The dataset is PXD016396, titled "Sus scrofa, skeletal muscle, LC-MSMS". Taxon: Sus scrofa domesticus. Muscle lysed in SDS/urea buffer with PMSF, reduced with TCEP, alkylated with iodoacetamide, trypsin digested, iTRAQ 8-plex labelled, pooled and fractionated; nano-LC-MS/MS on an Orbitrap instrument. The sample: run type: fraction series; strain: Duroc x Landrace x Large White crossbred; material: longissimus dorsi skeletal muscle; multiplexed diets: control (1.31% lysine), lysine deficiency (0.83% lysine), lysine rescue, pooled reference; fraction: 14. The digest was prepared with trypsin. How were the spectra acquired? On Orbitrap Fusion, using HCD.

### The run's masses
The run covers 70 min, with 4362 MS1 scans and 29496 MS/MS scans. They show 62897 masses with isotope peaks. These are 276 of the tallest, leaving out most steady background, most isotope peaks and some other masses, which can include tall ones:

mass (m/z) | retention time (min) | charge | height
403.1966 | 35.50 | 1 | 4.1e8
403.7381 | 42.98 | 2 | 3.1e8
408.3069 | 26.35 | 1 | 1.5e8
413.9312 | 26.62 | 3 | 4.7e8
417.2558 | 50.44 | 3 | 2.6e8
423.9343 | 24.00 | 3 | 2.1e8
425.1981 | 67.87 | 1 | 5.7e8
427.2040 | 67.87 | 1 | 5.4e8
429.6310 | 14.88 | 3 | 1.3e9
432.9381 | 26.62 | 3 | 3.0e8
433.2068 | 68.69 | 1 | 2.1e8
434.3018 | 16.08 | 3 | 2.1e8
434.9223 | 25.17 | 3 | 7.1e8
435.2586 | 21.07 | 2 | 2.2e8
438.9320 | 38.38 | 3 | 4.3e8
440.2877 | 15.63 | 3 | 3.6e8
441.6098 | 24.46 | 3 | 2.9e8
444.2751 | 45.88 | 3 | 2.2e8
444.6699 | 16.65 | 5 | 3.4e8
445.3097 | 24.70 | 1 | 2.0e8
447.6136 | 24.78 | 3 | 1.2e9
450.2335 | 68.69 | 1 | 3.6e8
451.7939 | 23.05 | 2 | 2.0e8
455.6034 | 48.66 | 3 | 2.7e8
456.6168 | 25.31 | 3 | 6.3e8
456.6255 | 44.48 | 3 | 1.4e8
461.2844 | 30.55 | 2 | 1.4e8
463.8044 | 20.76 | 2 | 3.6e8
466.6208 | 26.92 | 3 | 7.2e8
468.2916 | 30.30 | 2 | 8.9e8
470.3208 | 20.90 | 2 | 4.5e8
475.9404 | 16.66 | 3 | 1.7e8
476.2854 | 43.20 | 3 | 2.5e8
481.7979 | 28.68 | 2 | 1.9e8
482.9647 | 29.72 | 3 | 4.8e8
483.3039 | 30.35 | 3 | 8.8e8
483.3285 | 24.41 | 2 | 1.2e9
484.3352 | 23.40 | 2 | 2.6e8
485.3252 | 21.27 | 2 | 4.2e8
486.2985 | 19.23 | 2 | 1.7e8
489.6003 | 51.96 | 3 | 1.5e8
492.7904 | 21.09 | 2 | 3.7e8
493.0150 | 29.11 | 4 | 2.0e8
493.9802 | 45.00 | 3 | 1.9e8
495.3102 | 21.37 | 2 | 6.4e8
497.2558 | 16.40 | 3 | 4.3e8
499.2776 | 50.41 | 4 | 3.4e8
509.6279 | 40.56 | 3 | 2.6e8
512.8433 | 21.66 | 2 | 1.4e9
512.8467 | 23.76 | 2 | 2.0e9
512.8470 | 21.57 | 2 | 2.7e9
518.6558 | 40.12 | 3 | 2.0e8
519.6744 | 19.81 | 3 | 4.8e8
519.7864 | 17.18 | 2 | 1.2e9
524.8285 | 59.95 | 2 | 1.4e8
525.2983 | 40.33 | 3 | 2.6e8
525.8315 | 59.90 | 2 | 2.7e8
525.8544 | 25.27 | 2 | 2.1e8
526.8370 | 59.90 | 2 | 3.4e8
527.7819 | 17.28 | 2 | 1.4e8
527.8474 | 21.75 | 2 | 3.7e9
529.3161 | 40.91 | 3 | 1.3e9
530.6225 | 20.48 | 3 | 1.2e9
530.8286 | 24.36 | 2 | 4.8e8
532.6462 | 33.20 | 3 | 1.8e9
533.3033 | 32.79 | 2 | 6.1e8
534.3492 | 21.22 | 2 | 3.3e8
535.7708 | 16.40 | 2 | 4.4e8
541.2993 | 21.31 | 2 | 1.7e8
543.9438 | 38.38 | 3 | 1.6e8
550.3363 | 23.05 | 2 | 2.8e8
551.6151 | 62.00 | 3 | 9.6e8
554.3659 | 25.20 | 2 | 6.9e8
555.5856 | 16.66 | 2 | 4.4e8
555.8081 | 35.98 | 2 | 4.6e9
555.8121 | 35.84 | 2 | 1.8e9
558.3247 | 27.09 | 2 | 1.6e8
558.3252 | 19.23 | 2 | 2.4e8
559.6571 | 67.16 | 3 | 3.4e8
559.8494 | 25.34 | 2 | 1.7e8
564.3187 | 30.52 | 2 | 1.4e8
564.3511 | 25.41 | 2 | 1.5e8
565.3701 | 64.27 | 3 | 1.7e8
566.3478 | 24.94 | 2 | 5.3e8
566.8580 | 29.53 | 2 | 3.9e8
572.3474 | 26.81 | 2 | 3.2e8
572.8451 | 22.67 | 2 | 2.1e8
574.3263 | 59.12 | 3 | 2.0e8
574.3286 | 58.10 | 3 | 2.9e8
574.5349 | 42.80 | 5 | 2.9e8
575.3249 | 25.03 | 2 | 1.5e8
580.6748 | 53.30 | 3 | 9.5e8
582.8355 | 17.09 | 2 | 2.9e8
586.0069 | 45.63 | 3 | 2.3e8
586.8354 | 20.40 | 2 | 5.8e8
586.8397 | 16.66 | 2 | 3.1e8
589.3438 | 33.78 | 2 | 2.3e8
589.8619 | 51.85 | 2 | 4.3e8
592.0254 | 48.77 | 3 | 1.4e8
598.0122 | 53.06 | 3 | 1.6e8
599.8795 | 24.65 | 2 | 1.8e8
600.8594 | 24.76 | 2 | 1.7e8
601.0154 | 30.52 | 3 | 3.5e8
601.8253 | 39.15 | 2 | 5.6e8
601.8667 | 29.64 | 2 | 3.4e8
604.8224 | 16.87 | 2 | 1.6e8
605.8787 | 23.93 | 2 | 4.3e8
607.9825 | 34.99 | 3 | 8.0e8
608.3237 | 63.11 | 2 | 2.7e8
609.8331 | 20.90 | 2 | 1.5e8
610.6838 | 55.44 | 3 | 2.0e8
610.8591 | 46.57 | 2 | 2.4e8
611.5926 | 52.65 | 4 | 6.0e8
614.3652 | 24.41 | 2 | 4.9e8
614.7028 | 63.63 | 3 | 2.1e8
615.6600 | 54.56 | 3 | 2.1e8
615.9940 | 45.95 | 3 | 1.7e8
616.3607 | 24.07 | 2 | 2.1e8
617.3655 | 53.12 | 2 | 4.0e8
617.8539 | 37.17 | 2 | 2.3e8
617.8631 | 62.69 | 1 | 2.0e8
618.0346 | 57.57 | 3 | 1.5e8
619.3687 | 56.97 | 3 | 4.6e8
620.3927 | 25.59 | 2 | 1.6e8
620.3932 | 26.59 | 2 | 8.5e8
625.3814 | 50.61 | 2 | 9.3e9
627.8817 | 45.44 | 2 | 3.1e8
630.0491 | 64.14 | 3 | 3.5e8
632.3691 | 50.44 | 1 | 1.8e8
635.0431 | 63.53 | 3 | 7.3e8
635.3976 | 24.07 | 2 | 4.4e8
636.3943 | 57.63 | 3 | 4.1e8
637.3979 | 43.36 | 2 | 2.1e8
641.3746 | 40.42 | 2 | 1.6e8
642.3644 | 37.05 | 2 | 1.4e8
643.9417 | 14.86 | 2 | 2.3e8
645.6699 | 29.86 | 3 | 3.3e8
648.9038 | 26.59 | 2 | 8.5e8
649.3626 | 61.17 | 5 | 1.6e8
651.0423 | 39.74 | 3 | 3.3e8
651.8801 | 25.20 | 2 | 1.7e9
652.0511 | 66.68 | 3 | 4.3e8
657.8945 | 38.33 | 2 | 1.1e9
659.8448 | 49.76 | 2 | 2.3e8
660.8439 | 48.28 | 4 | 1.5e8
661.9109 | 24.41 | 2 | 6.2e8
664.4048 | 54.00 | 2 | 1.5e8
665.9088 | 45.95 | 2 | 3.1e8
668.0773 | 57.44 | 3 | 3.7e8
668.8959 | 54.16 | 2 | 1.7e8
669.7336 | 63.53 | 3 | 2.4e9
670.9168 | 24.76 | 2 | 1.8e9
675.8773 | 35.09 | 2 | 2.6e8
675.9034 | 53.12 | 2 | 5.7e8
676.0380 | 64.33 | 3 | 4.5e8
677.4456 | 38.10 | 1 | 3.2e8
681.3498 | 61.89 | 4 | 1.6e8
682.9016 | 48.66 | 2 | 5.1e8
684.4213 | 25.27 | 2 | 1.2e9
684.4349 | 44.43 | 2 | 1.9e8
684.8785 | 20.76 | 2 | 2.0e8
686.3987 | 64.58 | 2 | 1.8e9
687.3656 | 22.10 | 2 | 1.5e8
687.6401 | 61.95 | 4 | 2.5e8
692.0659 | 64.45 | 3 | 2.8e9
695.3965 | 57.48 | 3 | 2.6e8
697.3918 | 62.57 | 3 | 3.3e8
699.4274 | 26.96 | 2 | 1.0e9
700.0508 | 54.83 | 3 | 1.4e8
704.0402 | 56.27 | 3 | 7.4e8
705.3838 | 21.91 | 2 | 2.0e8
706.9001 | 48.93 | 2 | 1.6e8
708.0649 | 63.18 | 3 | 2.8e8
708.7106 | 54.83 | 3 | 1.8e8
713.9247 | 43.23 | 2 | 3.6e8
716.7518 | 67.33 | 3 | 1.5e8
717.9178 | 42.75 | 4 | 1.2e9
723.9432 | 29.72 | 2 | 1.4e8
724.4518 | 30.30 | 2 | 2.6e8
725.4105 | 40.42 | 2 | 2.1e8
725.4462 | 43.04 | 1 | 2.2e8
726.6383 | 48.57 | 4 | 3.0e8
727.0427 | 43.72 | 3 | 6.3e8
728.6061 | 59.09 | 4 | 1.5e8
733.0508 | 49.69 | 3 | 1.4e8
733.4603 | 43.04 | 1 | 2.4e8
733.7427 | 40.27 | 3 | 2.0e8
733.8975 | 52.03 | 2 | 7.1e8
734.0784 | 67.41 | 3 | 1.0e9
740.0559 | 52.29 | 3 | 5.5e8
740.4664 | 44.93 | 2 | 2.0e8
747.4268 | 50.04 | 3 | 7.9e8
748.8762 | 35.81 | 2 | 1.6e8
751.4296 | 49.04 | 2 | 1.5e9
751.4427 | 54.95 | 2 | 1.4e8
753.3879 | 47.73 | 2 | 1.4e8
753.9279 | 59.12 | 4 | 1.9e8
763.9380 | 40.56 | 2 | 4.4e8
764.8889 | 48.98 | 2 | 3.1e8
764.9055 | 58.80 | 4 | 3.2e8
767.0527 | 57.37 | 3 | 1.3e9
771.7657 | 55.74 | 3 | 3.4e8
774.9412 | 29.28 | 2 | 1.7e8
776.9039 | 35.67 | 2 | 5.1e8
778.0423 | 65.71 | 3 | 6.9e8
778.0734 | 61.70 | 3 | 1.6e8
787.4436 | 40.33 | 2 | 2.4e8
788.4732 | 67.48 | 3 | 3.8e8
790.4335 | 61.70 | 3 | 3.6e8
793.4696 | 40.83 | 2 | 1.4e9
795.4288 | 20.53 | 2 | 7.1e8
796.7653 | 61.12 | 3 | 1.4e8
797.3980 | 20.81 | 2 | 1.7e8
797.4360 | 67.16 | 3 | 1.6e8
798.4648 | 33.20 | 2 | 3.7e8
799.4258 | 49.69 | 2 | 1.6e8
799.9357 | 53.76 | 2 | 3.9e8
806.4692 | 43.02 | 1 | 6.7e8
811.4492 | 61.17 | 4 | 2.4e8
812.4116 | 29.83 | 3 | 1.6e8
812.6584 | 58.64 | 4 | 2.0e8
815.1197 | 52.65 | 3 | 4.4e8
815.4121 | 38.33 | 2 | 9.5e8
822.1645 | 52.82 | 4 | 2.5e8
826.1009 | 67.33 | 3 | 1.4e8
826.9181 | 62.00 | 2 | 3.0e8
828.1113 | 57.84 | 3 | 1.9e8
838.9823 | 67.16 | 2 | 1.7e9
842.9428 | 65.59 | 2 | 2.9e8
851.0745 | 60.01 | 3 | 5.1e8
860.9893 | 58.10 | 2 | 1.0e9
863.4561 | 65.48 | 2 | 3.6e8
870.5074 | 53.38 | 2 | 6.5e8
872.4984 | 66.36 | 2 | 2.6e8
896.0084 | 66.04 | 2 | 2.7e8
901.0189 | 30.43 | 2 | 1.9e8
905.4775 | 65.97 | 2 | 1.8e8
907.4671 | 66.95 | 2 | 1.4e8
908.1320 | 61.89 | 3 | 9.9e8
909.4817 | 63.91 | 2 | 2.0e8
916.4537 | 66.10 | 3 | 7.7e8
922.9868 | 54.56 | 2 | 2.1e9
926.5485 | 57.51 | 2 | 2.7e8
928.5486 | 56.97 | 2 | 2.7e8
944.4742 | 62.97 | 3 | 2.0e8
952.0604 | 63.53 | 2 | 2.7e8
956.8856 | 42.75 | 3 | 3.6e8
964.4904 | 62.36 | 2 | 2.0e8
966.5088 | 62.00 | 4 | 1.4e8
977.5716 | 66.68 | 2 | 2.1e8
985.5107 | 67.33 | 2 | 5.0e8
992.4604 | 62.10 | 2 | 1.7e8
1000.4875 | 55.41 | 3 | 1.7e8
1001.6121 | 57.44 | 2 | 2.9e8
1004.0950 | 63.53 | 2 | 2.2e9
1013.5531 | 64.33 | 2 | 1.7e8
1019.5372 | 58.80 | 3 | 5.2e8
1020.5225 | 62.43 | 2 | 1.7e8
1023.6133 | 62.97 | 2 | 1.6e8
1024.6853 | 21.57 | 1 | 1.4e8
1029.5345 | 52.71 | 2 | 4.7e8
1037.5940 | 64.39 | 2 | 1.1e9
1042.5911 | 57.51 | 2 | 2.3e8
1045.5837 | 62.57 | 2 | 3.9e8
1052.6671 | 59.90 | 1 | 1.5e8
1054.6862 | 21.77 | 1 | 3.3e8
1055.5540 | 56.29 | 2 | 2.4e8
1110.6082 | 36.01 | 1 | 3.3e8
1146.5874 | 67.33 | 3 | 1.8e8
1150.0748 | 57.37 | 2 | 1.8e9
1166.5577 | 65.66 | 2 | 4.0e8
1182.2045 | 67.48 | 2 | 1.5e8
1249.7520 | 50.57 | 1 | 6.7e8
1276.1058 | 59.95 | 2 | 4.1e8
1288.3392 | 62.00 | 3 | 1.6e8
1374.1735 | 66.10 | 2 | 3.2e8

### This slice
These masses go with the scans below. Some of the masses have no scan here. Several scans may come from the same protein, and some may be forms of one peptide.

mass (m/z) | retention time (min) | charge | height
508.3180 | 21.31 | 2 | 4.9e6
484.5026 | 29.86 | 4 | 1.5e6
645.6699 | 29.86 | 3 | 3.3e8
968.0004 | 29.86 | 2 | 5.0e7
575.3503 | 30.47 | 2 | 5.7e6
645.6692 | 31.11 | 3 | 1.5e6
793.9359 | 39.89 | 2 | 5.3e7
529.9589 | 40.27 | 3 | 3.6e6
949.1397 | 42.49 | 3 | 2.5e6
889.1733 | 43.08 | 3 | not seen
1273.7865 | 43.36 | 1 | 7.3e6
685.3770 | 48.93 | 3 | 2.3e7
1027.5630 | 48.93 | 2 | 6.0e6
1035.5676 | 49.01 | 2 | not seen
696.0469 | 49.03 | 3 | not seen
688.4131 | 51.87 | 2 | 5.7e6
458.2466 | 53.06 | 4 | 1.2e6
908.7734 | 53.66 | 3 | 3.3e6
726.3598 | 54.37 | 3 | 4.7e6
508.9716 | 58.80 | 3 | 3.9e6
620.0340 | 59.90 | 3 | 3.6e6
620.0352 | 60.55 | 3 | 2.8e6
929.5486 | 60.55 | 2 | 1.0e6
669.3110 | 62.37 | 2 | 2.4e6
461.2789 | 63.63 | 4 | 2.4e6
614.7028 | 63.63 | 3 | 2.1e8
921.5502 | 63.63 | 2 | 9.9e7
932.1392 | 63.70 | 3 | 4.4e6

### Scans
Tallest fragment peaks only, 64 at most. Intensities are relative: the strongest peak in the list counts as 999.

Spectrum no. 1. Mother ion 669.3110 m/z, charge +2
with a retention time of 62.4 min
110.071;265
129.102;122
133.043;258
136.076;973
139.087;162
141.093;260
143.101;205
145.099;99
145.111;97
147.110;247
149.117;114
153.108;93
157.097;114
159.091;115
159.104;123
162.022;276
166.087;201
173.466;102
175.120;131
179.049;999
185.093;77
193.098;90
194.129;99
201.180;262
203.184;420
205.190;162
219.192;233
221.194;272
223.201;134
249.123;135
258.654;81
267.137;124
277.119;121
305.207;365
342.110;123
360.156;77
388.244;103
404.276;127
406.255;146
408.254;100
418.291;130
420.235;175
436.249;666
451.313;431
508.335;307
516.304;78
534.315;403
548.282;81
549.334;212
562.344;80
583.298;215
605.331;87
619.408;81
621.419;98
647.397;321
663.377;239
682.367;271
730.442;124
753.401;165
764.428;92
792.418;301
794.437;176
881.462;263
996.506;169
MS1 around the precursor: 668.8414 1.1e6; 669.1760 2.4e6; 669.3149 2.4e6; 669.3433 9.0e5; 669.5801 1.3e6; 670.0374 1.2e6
Peptide call: (+304.21)-MINEFGYC(+57.02) (confidence 0.99)
Assignments:
- Imm-C(cam), 133.043
- Imm-Y, 136.076
- y1, 179.049
- y2, 342.110
- a1, 408.254
- b1, 436.249
- b2, 549.334
- b3, 663.377
- a4, 764.428
- b4, 792.418
- b6, 996.506

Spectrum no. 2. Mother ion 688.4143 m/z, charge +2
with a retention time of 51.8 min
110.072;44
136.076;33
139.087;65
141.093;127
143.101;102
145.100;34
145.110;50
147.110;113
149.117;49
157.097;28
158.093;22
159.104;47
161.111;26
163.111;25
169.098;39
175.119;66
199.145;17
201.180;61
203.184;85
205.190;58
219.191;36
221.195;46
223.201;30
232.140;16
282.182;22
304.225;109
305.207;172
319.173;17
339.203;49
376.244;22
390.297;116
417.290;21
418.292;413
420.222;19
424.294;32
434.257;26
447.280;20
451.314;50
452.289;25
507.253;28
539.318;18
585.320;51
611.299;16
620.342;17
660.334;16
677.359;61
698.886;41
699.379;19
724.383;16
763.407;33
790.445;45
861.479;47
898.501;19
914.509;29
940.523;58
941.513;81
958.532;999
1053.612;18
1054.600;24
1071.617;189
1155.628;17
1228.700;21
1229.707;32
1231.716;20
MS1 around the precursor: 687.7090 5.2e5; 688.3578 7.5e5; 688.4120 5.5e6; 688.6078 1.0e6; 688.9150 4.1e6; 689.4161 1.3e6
Peptide call: (+304.21)-IPALGLSTSGR (confidence 0.99)
Assignments:
- y1-NH3, 158.093
- int PA, 169.098
- y1, 175.119
- y2, 232.140
- int PAL, 282.182
- y3, 319.173
- int PALG, 339.203
- b1, 418.292
- y4, 420.222
- int PALGL, 452.289
- y5, 507.253
- int PALGLS, 539.318
- y6, 620.342
- y7-NH3, 660.334
- y7, 677.359
- y8, 790.445
- y9, 861.479
- y10-H2O, 940.523
- y10-NH3, 941.513
- y10, 958.532

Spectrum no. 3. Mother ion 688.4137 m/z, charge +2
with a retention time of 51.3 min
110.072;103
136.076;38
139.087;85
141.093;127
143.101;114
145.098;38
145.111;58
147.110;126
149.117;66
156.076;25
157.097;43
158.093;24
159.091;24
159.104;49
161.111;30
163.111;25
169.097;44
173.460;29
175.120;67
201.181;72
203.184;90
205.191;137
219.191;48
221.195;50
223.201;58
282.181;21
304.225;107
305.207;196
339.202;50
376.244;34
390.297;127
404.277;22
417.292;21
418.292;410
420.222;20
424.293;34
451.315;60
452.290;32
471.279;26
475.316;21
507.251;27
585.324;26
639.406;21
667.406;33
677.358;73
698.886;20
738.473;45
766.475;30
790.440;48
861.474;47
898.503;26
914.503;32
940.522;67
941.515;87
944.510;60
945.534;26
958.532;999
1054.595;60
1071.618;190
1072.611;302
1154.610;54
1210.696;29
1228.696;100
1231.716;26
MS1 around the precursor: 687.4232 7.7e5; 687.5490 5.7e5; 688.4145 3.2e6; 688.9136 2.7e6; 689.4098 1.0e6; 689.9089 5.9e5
Same precursor as scan 2 and at about the same time. Recurring here: that scan's b1, y1, y4, y5, y7, y8, y9 and y10.
Peptide call: (+304.21)-IPALGLSTSGR (confidence 0.99)
Assignments:
- y1-NH3, 158.093
- y1, 175.120
- int PAL, 282.181
- int PALG, 339.202
- a1, 390.297
- b1, 418.292
- y4, 420.222
- int PALGL, 452.290
- y5, 507.251
- y7, 677.358
- b5-H2O, 738.473
- y8, 790.440
- y9, 861.474
- y10-H2O, 940.522
- y10-NH3, 941.515
- y10, 958.532

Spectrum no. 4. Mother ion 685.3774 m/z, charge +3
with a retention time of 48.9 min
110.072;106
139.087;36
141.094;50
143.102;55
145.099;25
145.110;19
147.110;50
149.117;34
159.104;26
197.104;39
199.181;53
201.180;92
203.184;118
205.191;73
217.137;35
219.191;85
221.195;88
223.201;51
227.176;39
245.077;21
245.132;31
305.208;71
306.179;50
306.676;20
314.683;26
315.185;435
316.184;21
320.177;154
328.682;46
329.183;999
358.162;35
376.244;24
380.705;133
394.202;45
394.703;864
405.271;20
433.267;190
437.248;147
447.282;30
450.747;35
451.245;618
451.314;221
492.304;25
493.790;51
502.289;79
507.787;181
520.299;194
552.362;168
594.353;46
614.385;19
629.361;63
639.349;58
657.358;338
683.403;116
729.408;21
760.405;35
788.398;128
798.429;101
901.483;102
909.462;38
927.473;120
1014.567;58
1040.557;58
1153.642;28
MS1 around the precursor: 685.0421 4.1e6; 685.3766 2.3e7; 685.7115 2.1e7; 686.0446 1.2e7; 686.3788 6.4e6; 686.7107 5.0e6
Peptide call: (+304.21)-QSHMLLIEDMTK(+304.21) (confidence 0.99)
Assignments:
- Imm-H, 110.072
- int LL-CO, 199.181
- int ML-CO, 217.137
- int LL, 227.176
- int ED, 245.077
- int ML, 245.132
- b3-H2O^2, 320.177
- b3^2, 329.183
- int IED, 358.162
- b4^2, 394.703
- a1, 405.271
- b1, 433.267
- b5^2, 451.245
- y1, 451.314
- a2, 492.304
- b2-H2O, 502.289
- b6^2, 507.787
- b2, 520.299
- y2, 552.362
- a3, 629.361
- b3-H2O, 639.349
- b3, 657.358
- y3, 683.403
- a4, 760.405
- b4, 788.398
- y4, 798.429
- b5, 901.483
- y5-H2O, 909.462
- y5, 927.473
- b6, 1014.567
- y6, 1040.557
- y7, 1153.642

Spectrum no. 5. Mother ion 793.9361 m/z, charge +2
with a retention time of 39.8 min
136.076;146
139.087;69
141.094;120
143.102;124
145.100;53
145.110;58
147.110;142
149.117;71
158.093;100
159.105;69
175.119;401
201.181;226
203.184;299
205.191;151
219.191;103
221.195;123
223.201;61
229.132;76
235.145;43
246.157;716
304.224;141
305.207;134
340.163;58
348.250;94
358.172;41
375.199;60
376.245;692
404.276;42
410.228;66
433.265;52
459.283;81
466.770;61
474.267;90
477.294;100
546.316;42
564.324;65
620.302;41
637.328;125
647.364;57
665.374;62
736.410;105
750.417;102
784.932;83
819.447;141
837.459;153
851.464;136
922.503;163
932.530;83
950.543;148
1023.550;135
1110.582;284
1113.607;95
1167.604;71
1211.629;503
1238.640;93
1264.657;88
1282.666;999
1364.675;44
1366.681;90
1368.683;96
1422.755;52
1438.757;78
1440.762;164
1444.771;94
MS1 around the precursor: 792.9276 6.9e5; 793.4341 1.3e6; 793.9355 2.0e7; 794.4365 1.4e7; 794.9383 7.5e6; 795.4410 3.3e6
Peptide call: (+304.21)-ATSTATLYVEAR (confidence 0.99)
Assignments:
- Imm-Y, 136.076
- y1-NH3, 158.093
- y1, 175.119
- y2-NH3, 229.132
- y2, 246.157
- a1, 348.250
- y3-NH3, 358.172
- y3, 375.199
- b1, 376.245
- b2-H2O, 459.283
- y4, 474.267
- b2, 477.294
- b3-H2O, 546.316
- b3, 564.324
- y5-NH3, 620.302
- y5, 637.328
- b4-H2O, 647.364
- b4, 665.374
- b5, 736.410
- y6, 750.417
- precursor-H2O^2, 784.932
- b6-H2O, 819.447
- b6, 837.459
- y7, 851.464
- y8, 922.503
- b7-H2O, 932.530
- b7, 950.543
- y9, 1023.550
- y10, 1110.582
- b8, 1113.607
- y11, 1211.629

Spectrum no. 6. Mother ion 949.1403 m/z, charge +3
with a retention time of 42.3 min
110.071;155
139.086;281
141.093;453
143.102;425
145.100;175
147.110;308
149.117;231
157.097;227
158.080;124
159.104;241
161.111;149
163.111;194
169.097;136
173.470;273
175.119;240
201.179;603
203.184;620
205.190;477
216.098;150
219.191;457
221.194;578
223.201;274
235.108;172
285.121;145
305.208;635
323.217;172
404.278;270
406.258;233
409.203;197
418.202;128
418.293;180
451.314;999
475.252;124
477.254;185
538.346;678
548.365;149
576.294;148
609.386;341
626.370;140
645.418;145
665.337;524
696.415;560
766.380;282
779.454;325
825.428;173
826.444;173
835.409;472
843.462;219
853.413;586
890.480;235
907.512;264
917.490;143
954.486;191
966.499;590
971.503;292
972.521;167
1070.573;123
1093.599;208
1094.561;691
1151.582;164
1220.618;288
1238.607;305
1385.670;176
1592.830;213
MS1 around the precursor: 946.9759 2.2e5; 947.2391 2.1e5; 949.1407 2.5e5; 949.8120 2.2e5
Peptide call: (+304.21)-TSGDTSLQGSFSSQSVQM(+15.99)SASK(+304.21) with an M+1 precursor (confidence 0.98)
Assignments:
- int SQ, 216.098
- int SF, 235.108
- b1, 406.258
- y1, 451.314
- y6-H2O^2, 477.254
- y2, 538.346
- y3, 609.386
- b4, 665.337
- y4, 696.415
- b5, 766.380
- y5-CH4SO, 779.454
- y5-H2O, 825.428
- b6-H2O, 835.409
- y5, 843.462
- b6, 853.413
- y6-CH4SO, 907.512
- y6-NH3, 954.486
- b7, 966.499
- y6, 971.503
- y7, 1070.573
- b8, 1094.561
- b9, 1151.582
- b10, 1238.607
- b11, 1385.670

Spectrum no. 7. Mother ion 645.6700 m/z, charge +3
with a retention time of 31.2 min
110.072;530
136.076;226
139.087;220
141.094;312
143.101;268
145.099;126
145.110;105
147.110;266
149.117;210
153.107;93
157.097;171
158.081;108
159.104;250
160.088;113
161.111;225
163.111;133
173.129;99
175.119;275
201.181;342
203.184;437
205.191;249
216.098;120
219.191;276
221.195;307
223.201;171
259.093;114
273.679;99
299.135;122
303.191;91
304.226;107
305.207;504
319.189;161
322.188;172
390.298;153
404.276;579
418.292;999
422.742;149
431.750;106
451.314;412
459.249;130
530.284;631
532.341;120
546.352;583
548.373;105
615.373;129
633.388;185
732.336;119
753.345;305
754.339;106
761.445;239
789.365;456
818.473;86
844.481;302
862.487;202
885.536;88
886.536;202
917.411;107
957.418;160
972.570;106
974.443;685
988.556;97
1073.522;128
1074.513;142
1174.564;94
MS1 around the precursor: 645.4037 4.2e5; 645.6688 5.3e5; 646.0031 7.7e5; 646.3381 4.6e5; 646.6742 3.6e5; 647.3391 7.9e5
Peptide call: (+304.21)-IQSQTVGQGSDAHFR (confidence 0.99)
Assignments:
- Imm-H, 110.072
- int VG, 157.097
- y1, 175.119
- int QS, 216.098
- y2, 322.188
- a1, 390.298
- b1, 418.292
- y3, 459.249
- y4, 530.284
- b2, 546.352
- b3-H2O, 615.373
- b3, 633.388
- y6, 732.336
- b4, 761.445
- y7, 789.365
- b5-H2O, 844.481
- b5, 862.487
- y8, 917.411
- y9-NH3, 957.418
- y9, 974.443
- y10, 1073.522
- y11, 1174.564

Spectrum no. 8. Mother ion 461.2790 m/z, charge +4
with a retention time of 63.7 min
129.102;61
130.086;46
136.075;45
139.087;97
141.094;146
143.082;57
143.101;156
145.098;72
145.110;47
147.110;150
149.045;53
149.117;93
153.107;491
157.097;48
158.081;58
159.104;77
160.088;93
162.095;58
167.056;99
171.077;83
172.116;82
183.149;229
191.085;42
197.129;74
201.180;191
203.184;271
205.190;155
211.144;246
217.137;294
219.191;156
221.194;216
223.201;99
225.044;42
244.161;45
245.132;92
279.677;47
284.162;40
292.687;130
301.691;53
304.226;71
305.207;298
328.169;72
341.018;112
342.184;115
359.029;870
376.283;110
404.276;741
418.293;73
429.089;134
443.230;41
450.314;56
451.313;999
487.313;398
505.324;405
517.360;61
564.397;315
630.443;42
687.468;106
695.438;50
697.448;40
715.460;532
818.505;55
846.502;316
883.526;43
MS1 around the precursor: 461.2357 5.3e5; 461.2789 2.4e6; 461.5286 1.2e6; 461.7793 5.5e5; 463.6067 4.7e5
Peptide call: (+304.21)-VTPIMITSMLK(+304.21) (confidence 0.99)
Assignments:
- int PIM, 342.184
- a1, 376.283
- b1, 404.276
- int TPIM, 443.230
- y1, 451.313
- b2-H2O, 487.313
- b2, 505.324
- y2, 564.397
- a4, 687.468
- y3, 695.438
- b4-H2O, 697.448
- b4, 715.460
- a5, 818.505
- b5, 846.502
- y5, 883.526

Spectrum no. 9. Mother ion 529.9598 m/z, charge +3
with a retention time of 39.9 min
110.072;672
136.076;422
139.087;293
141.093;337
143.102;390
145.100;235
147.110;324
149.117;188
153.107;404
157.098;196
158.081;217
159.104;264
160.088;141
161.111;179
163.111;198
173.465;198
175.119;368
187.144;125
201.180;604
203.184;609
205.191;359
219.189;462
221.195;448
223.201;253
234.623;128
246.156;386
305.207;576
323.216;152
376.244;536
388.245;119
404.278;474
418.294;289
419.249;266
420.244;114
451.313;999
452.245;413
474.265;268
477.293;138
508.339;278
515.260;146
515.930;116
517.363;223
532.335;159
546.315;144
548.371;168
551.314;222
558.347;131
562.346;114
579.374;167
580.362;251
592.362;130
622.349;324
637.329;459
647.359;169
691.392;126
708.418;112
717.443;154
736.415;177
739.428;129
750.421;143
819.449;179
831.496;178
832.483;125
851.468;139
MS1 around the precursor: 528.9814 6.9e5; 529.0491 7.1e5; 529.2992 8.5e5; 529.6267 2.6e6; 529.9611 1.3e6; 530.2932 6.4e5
Peptide call: (+304.21)-ATSTATLYVEAR with an M+1 precursor (confidence 0.99)
Assignments:
- Imm-Y, 136.076
- y1, 175.119
- y2, 246.156
- b1, 376.244
- y4, 474.265
- b2, 477.293
- b3-H2O, 546.315
- y5, 637.329
- b4-H2O, 647.359
- a5, 708.418
- b5, 736.415
- y6, 750.421
- b6-H2O, 819.449
- y7, 851.468

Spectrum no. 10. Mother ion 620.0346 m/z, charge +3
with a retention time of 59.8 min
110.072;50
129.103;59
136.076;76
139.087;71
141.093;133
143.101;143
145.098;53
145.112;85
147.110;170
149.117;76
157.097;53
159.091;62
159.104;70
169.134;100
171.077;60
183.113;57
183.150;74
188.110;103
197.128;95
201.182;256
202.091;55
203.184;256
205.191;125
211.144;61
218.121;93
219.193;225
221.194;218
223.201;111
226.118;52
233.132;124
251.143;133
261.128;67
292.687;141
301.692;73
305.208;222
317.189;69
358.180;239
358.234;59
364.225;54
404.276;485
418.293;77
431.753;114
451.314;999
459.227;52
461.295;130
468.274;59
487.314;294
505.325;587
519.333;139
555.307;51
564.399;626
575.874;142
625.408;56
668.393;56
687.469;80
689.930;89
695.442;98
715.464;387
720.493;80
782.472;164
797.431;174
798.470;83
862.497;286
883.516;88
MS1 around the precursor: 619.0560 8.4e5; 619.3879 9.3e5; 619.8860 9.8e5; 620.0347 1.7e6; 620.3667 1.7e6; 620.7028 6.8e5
Against scan 8, the neutral mass is about 16.00 Da heavier. The peaks in common include scan 8's b1, b2, b4, y1, y2, y3 and y5. Shifted by that mass: scan 8's b5 to 862.497.
Peptide call: (+304.21)-VTPIM(+15.99)ITSMLK(+304.21) (confidence 0.99)
Assignments:
- int PI-CO, 183.150
- int PI, 211.144
- int IM(+15.99)-CO, 233.132
- int IM(+15.99), 261.128
- int PIM(+15.99), 358.180
- b1, 404.276
- y1, 451.314
- int TPIM(+15.99), 459.227
- b2-H2O, 487.314
- b2, 505.325
- y2, 564.399
- y9-H2O^2, 668.393
- a4, 687.469
- y3, 695.442
- b4, 715.464
- y4, 782.472
- b5, 862.497
- y5, 883.516

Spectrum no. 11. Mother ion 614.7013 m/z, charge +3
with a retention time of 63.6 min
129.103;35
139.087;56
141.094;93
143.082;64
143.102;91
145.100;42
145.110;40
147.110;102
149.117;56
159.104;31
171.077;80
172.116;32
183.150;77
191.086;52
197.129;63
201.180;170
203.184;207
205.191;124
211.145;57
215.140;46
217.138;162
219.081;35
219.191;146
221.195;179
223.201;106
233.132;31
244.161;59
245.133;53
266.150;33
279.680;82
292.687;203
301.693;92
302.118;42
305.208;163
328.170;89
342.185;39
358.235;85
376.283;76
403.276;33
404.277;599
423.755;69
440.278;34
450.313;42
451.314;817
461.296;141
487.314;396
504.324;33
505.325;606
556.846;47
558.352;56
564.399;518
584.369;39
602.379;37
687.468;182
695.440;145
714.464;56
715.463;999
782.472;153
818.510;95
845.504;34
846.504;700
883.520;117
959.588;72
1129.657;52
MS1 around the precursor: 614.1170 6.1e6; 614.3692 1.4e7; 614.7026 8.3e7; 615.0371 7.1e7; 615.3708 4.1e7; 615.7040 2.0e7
Same neutral mass as scan 8, in a different charge state and at about the same time. Recurring here: scan 8's b1, b2, b4, b5, y1, y2, y3 and y5.
Peptide call: (+304.21)-VTPIMITSMLK(+304.21) (confidence 0.99)
Assignments:
- int PI-CO, 183.150
- int SM-CO, 191.086
- int IT-H2O, 197.129
- int PI, 211.145
- int IT, 215.140
- int IM-CO, 217.138
- int SM, 219.081
- int IM, 245.133
- int PIM, 342.185
- a1, 376.283
- b1, 404.277
- y1, 451.314
- b2-H2O, 487.314
- b2, 505.325
- y2, 564.399
- b3-H2O, 584.369
- b3, 602.379
- a4, 687.468
- y3, 695.440
- b4, 715.463
- y4, 782.472
- a5, 818.510
- b5, 846.504
- y5, 883.520
- b6, 959.588
- b8-H2O, 1129.657

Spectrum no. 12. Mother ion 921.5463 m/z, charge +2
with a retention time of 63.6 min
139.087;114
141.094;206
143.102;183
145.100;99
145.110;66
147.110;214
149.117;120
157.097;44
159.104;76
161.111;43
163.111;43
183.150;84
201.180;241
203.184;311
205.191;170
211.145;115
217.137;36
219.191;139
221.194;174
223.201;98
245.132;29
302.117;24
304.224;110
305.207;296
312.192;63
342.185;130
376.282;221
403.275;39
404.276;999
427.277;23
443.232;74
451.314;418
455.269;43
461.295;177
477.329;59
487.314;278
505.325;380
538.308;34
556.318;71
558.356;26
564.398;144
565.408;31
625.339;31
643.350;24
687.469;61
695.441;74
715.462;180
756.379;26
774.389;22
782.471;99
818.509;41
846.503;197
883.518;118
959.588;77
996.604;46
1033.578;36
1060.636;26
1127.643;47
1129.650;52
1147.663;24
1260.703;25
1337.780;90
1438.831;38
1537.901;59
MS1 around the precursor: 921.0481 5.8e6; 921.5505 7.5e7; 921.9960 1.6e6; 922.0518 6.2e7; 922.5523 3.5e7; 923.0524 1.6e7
Same neutral mass as scan 11, at another charge and at about the same time. The peaks in common include that scan's b4, b5, b6, y1, y2, y3, y4 and y5.
Peptide call: (+304.21)-VTPIMITSMLK(+304.21) (confidence 0.99)
Assignments:
- int PI-CO, 183.150
- int PI, 211.145
- int IM-CO, 217.137
- int IM, 245.132
- int TPI, 312.192
- int PIM, 342.185
- a1, 376.282
- b1, 404.276
- int TPIM, 443.232
- y1, 451.314
- int PIMI, 455.269
- a2, 477.329
- b2-H2O, 487.314
- b2, 505.325
- int PIMIT, 556.318
- y2, 564.398
- int PIMITS, 643.350
- a4, 687.469
- y3, 695.441
- b4, 715.462
- y4, 782.471
- a5, 818.509
- b5, 846.503
- y5, 883.518
- b6, 959.588
- y6, 996.604
- b7, 1060.636
- y7, 1127.643
- b8-H2O, 1129.650
- b8, 1147.663
- b9-H2O, 1260.703
- y9, 1337.780
- y10, 1438.831

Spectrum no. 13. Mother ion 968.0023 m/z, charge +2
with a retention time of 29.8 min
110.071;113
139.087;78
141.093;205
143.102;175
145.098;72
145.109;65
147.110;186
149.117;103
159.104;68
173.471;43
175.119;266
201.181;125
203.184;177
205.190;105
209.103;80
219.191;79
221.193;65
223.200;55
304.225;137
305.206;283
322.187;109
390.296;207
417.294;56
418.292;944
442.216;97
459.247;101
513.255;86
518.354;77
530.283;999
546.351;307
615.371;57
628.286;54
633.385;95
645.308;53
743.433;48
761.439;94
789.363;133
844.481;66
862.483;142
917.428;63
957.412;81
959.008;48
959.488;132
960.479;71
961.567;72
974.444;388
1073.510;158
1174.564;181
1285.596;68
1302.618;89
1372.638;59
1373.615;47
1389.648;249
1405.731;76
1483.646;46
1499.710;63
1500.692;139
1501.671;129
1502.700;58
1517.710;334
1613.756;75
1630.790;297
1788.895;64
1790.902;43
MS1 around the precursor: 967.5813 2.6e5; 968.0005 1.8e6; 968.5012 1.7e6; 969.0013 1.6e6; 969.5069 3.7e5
Same neutral mass as scan 7, in a different charge state. The peaks in common include scan 7's y2, y3, y4, y7, y8, y9, y10 and y11.
Peptide call: (+304.21)-IQSQTVGQGSDAHFR (confidence 0.99)
Assignments:
- Imm-H, 110.071
- y1, 175.119
- int AH, 209.103
- y2, 322.187
- a1, 390.296
- b1, 418.292
- y3-NH3, 442.216
- y3, 459.247
- y4-NH3, 513.255
- a2, 518.354
- y4, 530.283
- b2, 546.351
- b3-H2O, 615.371
- y5-NH3, 628.286
- b3, 633.385
- y5, 645.308
- b4-H2O, 743.433
- b4, 761.439
- y7, 789.363
- b5-H2O, 844.481
- b5, 862.483
- y8, 917.428
- y9-NH3, 957.412
- precursor-H2O^2, 959.008
- precursor-NH3^2, 959.488
- b6, 961.567
- y9, 974.444
- y10, 1073.510
- y11, 1174.564
- y12-NH3, 1285.596
- y12, 1302.618
- y13-NH3, 1372.638
- y13, 1389.648
- b11, 1405.731
- y14-H2O, 1499.710
- y14-NH3, 1500.692
- y14, 1517.710

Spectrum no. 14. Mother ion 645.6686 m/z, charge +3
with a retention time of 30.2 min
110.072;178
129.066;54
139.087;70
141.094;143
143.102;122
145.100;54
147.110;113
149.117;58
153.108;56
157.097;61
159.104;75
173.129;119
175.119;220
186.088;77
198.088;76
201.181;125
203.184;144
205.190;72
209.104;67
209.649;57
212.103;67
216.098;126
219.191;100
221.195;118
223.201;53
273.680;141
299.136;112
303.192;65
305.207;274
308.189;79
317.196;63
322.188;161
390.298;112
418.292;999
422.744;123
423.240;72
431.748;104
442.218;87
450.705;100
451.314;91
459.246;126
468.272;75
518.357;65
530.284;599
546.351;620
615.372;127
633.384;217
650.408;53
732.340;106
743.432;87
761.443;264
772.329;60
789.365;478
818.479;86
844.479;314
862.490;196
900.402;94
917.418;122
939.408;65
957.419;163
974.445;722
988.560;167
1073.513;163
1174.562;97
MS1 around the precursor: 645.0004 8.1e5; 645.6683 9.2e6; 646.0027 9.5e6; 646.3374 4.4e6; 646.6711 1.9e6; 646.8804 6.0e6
Same precursor as scan 7. The peaks in common include that scan's y3, y4, y6, y7, y8, y9, y10 and y11.
Peptide call: (+304.21)-IQSQTVGQGSDAHFR (confidence 0.99)
Assignments:
- Imm-H, 110.072
- int VG, 157.097
- y1, 175.119
- int GQ, 186.088
- int QS-H2O, 198.088
- int AH, 209.104
- int QS, 216.098
- y2, 322.188
- a1, 390.298
- b1, 418.292
- y3-NH3, 442.218
- y8-NH3^2, 450.705
- y3, 459.246
- a2, 518.357
- y4, 530.284
- b2, 546.351
- b3-H2O, 615.372
- b3, 633.384
- y6, 732.340
- b4-H2O, 743.432
- b4, 761.443
- y7-NH3, 772.329
- y7, 789.365
- b5-H2O, 844.479
- b5, 862.490
- y8-NH3, 900.402
- y8, 917.418
- y9-NH3, 957.419
- y9, 974.445
- y10, 1073.513
- y11, 1174.562

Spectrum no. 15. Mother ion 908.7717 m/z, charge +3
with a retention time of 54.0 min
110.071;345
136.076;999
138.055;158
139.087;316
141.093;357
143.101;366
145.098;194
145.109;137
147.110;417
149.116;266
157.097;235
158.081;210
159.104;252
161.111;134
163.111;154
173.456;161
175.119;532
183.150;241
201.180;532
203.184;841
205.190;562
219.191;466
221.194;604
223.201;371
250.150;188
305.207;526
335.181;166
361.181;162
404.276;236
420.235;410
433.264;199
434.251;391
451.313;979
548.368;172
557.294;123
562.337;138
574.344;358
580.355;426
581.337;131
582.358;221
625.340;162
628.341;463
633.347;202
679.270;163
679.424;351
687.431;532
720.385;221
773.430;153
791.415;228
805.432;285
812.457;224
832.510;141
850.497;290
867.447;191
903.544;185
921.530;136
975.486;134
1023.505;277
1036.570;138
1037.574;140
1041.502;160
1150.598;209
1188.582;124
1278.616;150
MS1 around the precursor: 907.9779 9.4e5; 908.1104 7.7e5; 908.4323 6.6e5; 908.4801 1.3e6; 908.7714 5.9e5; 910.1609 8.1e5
Peptide call: (+304.21)-QEASFSSFSSSSASSMTEMK(+304.21) (confidence 0.90)
Assignments:
- b1, 433.264
- y1, 451.313
- y2, 582.358
- b3, 633.347
- b4, 720.385
- y4, 812.457
- b5, 867.447
- b7-H2O, 1023.505
- b7, 1041.502
- b8, 1188.582

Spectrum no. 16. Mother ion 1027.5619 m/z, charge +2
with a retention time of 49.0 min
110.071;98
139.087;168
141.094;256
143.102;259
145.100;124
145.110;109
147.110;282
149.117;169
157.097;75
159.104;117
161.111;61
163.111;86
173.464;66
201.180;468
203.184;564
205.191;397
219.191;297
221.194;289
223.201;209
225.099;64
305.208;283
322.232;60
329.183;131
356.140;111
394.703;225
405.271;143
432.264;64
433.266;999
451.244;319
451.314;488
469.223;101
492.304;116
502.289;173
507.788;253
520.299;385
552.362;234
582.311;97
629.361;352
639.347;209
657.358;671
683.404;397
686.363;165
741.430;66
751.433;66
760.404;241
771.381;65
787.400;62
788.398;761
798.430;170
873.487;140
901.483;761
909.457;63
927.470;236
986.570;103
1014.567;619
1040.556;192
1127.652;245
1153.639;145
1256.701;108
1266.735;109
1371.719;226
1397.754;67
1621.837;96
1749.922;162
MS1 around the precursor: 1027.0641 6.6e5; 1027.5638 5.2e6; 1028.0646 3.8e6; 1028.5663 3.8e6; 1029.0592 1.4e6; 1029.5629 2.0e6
The same neutral mass as scan 4, at another charge and at about the same time. Recurring here: scan 4's b6^2, y1, y2, y3, y4, y5, y6 and y7.
Peptide call: (+304.21)-QSHMLLIEDMTK(+304.21) (confidence 0.99)
Assignments:
- Imm-H, 110.071
- int SH, 225.099
- int SHM, 356.140
- a1, 405.271
- b1, 433.266
- y1, 451.314
- int SHML, 469.223
- a2, 492.304
- b2-H2O, 502.289
- b6^2, 507.788
- b2, 520.299
- y2, 552.362
- a3, 629.361
- b3-H2O, 639.347
- b3, 657.358
- y3, 683.404
- b9^2, 686.363
- a4, 760.404
- b4-NH3, 771.381
- b4, 788.398
- y4, 798.430
- a5, 873.487
- b5, 901.483
- y5-H2O, 909.457
- y5, 927.470
- a6, 986.570
- b6, 1014.567
- y6, 1040.556
- b7, 1127.652
- y7, 1153.639
- b8, 1256.701
- y8, 1266.735
- b9, 1371.719
- y9, 1397.754
- y11, 1621.837

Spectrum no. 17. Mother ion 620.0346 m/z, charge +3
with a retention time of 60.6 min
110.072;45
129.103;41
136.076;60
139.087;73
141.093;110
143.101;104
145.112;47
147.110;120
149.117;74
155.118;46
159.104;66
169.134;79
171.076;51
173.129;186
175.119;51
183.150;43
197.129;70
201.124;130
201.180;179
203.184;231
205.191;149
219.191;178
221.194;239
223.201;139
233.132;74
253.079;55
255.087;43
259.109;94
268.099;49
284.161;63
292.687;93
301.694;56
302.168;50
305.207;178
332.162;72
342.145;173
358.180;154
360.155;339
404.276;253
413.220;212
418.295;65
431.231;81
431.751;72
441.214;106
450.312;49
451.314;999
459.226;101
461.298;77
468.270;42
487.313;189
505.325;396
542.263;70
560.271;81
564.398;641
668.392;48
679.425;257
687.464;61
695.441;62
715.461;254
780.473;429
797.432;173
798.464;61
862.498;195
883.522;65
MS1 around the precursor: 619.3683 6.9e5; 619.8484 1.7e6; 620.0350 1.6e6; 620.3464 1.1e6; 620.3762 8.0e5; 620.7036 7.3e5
Same precursor as scan 10. Recurring here: that scan's b1, b2, b4, b5, y1, y2, y3 and y5.
Peptide call: (+304.21)-VTPIM(+15.99)ITSMLK(+304.21) (confidence 0.99)
Assignments:
- int ITS-H2O, 284.161
- int ITS, 302.168
- int SML, 332.162
- int PIM(+15.99), 358.180
- b1, 404.276
- y1, 451.314
- int TPIM(+15.99), 459.226
- b2-H2O, 487.313
- b2, 505.325
- y2, 564.398
- y9-H2O^2, 668.392
- a4, 687.464
- y3, 695.441
- b4, 715.461
- b5, 862.498
- y5, 883.522

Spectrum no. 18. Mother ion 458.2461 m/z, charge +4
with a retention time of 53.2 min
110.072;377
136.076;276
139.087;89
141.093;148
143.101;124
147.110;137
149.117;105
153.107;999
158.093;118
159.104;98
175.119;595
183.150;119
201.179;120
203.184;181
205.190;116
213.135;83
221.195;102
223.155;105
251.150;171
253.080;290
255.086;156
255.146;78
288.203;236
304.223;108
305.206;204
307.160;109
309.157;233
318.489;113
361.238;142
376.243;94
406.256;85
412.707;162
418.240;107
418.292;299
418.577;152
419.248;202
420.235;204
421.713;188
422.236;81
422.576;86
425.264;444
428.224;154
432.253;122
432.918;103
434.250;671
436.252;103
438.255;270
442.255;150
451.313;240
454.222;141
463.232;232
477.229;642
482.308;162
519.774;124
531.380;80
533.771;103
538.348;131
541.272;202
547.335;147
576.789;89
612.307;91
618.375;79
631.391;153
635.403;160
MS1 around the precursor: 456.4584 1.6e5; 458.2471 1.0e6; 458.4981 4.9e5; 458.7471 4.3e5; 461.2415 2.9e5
Peptide call: (+304.21)-EIAAPELEPLHLR with a calcium ion in place of two protons (+37.947 Da) (unlocalised) (confidence 0.90)
Assignments:
- Imm-H, 110.072
- y1-NH3, 158.093
- y1, 175.119
- y3^2, 213.135
- y2, 288.203
- a1, 406.256
- y3, 425.264
- b1, 434.250
- y4, 538.348
- b2, 547.335
- b3, 618.375
- y5, 635.403

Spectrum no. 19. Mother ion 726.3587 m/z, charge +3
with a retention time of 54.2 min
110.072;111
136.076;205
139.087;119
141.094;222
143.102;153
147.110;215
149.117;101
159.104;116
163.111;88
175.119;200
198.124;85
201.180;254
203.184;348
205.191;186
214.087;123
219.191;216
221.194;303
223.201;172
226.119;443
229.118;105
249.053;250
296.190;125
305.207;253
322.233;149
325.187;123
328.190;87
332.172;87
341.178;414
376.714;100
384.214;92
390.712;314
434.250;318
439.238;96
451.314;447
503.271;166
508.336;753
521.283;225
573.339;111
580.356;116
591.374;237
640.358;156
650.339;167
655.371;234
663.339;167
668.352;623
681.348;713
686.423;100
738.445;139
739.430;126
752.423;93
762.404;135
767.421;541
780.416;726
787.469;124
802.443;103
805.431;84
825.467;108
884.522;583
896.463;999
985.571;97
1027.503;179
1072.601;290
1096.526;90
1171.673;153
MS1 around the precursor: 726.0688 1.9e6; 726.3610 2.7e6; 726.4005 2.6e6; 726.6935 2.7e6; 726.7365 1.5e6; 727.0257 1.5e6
Peptide call: (+304.21)-ESFVEMSSSSFM(+15.99)GK(+304.21) (confidence 0.99)
Assignments:
- y3-CH4SO^2, 296.190
- y3^2, 328.190
- b1, 434.250
- y1, 451.314
- b2-H2O, 503.271
- y2, 508.336
- b2, 521.283
- y3-CH4SO, 591.374
- a3, 640.358
- b3-H2O, 650.339
- y3, 655.371
- b3, 668.352
- y4-CH4SO, 738.445
- a4, 739.430
- b4, 767.421
- y4, 802.443
- y5-CH4SO, 825.467
- b5, 896.463
- b6, 1027.503
- b7-H2O, 1096.526

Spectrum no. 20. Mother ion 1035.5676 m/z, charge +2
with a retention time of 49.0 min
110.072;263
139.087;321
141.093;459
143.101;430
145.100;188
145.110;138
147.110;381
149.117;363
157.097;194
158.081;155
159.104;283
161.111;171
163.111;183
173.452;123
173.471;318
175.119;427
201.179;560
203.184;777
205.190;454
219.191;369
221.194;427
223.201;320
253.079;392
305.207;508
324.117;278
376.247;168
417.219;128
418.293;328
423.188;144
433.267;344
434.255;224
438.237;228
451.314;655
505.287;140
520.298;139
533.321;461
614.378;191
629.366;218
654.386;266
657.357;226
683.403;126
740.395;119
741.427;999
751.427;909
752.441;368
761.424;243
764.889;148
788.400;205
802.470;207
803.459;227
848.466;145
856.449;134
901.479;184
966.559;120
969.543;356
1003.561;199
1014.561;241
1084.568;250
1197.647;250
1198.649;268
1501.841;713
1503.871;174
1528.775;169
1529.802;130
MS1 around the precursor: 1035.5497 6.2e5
Compared with scan 4, this peptide measures about 16.01 Da heavier. Shared peaks include that scan's b1, b2, b3, b4, b5, b6 and y1.
Peptide call: (+304.21)-QSHMLLIEDM(+15.99)TK(+304.21) (confidence 0.90)
Assignments:
- Imm-H, 110.072
- intact tag, 305.207
- b1, 433.267
- y1, 451.314
- b2, 520.298
- a3, 629.366
- b3, 657.357
- b4, 788.400
- b5, 901.479
- precursor-CH4SO^2, 1003.561
- b6, 1014.561

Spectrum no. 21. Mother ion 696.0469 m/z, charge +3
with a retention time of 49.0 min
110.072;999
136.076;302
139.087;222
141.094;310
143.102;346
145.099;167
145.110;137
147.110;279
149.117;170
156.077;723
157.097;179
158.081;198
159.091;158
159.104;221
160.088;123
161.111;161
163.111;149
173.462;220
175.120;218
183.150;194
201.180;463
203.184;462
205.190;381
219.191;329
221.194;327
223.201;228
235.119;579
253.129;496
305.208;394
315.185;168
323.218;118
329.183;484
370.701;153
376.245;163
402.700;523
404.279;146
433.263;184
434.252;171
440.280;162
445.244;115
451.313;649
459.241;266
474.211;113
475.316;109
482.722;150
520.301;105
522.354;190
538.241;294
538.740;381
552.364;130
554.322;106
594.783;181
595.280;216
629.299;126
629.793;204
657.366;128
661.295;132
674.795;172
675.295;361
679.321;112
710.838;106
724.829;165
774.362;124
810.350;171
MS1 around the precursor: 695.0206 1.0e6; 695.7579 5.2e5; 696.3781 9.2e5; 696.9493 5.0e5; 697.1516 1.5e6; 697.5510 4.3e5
Against scan 20, this peptide measures about 16.00 Da heavier. Recurring here: scan 20's b1, b2, b3 and y1.
Peptide call: (+304.21)-QSHM(+15.99)LLIEDM(+15.99)TK(+304.21) (confidence 0.90)
Assignments:
- Imm-H, 110.072
- b3^2, 329.183
- b4^2, 402.700
- b1, 433.263
- y1, 451.313
- b5^2, 459.241
- b2, 520.301
- y2, 552.364
- b3, 657.366

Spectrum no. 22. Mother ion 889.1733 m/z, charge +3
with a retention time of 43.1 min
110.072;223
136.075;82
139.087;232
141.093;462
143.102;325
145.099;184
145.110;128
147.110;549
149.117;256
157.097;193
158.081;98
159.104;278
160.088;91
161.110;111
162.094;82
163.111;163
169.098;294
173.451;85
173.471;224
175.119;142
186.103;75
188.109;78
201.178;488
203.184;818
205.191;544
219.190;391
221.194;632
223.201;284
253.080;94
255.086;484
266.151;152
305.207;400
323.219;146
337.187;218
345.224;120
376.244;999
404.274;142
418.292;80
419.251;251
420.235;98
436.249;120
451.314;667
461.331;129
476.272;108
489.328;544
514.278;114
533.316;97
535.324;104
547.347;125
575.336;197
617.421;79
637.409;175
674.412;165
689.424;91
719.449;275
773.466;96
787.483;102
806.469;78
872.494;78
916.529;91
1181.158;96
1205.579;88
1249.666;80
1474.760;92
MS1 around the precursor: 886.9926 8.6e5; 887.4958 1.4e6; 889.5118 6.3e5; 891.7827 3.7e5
Peptide call: (+304.21)-NGVVLESN(+0.98)DK(+304.21)YTVSVK(+304.21) (confidence 0.75); alternatively (+304.21)-NGVVLESNDK(+304.21)YTVSVK(+304.21) with an M+1 precursor (confidence 0.15)
Assignments under the best match:
- Imm-Y, 136.075
- intact tag, 305.207
- b1, 419.251
- y1, 451.314
- b2, 476.272
- a3, 547.347
- b3, 575.336
- y3, 637.409
- b4, 674.412
- y4-NH3, 719.449
- b5, 787.483
- b6, 916.529

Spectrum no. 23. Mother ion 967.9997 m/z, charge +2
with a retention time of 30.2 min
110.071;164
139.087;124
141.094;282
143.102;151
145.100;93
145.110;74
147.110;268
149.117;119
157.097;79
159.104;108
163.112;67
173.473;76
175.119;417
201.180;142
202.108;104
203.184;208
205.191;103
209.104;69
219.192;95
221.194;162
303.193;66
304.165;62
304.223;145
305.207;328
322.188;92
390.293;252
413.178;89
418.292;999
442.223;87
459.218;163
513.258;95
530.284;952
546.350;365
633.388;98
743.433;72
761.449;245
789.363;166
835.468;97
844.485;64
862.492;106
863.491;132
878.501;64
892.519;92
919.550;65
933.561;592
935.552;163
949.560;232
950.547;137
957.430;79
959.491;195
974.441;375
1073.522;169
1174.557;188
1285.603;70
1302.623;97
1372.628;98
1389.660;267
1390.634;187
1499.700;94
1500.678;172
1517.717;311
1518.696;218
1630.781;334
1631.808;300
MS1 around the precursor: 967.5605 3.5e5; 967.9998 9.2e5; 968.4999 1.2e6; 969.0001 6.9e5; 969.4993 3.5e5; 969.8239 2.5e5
Same neutral mass as scan 14, at another charge and at about the same time. Shared peaks include that scan's b5, y1, y2, y4, y7, y9, y10 and y11.
Peptide call: (+304.21)-IQSQTVGQGSDAHFR (confidence 0.99)
Assignments:
- Imm-H, 110.071
- int VG, 157.097
- y1, 175.119
- int AH, 209.104
- y2, 322.188
- b1, 418.292
- y3-NH3, 442.223
- y8^2, 459.218
- y4-NH3, 513.258
- y4, 530.284
- b2, 546.350
- b3, 633.388
- b4-H2O, 743.433
- b4, 761.449
- y7, 789.363
- b5-H2O, 844.485
- b5, 862.492
- y9-NH3, 957.430
- precursor-NH3^2, 959.491
- y9, 974.441
- y10, 1073.522
- y11, 1174.557
- y12-NH3, 1285.603
- y12, 1302.623
- y13-NH3, 1372.628
- y13, 1389.660
- y14-H2O, 1499.700
- y14-NH3, 1500.678
- y14, 1517.717

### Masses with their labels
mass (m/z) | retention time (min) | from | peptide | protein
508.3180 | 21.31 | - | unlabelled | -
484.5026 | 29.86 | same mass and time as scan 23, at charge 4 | (+304.21)-IQSQTVGQGSDAHFR | Titin (A0A8D0VAN1)
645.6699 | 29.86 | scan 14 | (+304.21)-IQSQTVGQGSDAHFR | Titin (A0A8D0VAN1)
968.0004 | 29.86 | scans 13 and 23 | (+304.21)-IQSQTVGQGSDAHFR | Titin (A0A8D0VAN1)
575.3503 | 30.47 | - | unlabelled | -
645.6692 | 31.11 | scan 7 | (+304.21)-IQSQTVGQGSDAHFR | Titin (A0A8D0VAN1)
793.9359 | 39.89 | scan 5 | (+304.21)-ATSTATLYVEAR | Titin (A0A8D0VAN1)
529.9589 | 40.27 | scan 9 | (+304.21)-ATSTATLYVEAR with an M+1 precursor | Titin (A0A8D0VAN1)
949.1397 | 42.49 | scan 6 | (+304.21)-TSGDTSLQGSFSSQSVQM(+15.99)SASK(+304.21) with an M+1 precursor | Titin (A0A8D0VAN1)
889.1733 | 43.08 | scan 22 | (+304.21)-NGVVLESN(+0.98)DK(+304.21)YTVSVK(+304.21) (uncertain) | Titin (A0A8D0VAN1)
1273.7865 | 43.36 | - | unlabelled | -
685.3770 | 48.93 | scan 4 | (+304.21)-QSHMLLIEDMTK(+304.21) | Titin (A0A8D0VAN1)
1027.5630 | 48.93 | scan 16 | (+304.21)-QSHMLLIEDMTK(+304.21) | Titin (A0A8D0VAN1)
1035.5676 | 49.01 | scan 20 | (+304.21)-QSHMLLIEDM(+15.99)TK(+304.21) | Titin (A0A8D0VAN1)
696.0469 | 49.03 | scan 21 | (+304.21)-QSHM(+15.99)LLIEDM(+15.99)TK(+304.21) | Titin (A0A8D0VAN1)
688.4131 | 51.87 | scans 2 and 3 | (+304.21)-IPALGLSTSGR | Titin (A0A8D0VAN1)
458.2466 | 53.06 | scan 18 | (+304.21)-EIAAPELEPLHLR, carrying a calcium ion in place of two protons (+37.947 Da) at an undetermined site | Titin (A0A8D0VAN1)
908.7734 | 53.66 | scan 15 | (+304.21)-QEASFSSFSSSSASSMTEMK(+304.21) | Titin (A0A8D0VAN1)
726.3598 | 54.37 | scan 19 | (+304.21)-ESFVEMSSSSFM(+15.99)GK(+304.21) | Titin (A0A8D0VAN1)
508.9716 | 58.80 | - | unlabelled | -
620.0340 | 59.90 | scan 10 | (+304.21)-VTPIM(+15.99)ITSMLK(+304.21) | Titin (A0A8D0VAN1)
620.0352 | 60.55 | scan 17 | (+304.21)-VTPIM(+15.99)ITSMLK(+304.21) | Titin (A0A8D0VAN1)
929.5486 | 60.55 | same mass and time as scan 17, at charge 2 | (+304.21)-VTPIM(+15.99)ITSMLK(+304.21) | Titin (A0A8D0VAN1)
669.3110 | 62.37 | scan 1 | (+304.21)-MINEFGYC(+57.02) | Titin (A0A8D0VAN1)
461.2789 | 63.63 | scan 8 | (+304.21)-VTPIMITSMLK(+304.21) | Titin (A0A8D0VAN1)
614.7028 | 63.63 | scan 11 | (+304.21)-VTPIMITSMLK(+304.21) | Titin (A0A8D0VAN1)
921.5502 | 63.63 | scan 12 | (+304.21)-VTPIMITSMLK(+304.21) | Titin (A0A8D0VAN1)
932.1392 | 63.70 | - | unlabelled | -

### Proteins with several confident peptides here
- Scans 1, 2, 3, 4, 5, 6, 7, 8, 9, 10, 11, 12, 13, 14, 15, 16, 17, 18, 19, 20, 21, 22 and 23: 11 peptides of Titin (A0A8D0VAN1). These scans cover residues 1610-1622, 1692-1699, 2023-2037, 2347-2358, 2368-2378, 2682-2697, 2905-2915, 2984-2995, 26712-26753 and 26767-26780 of its 26898 residues.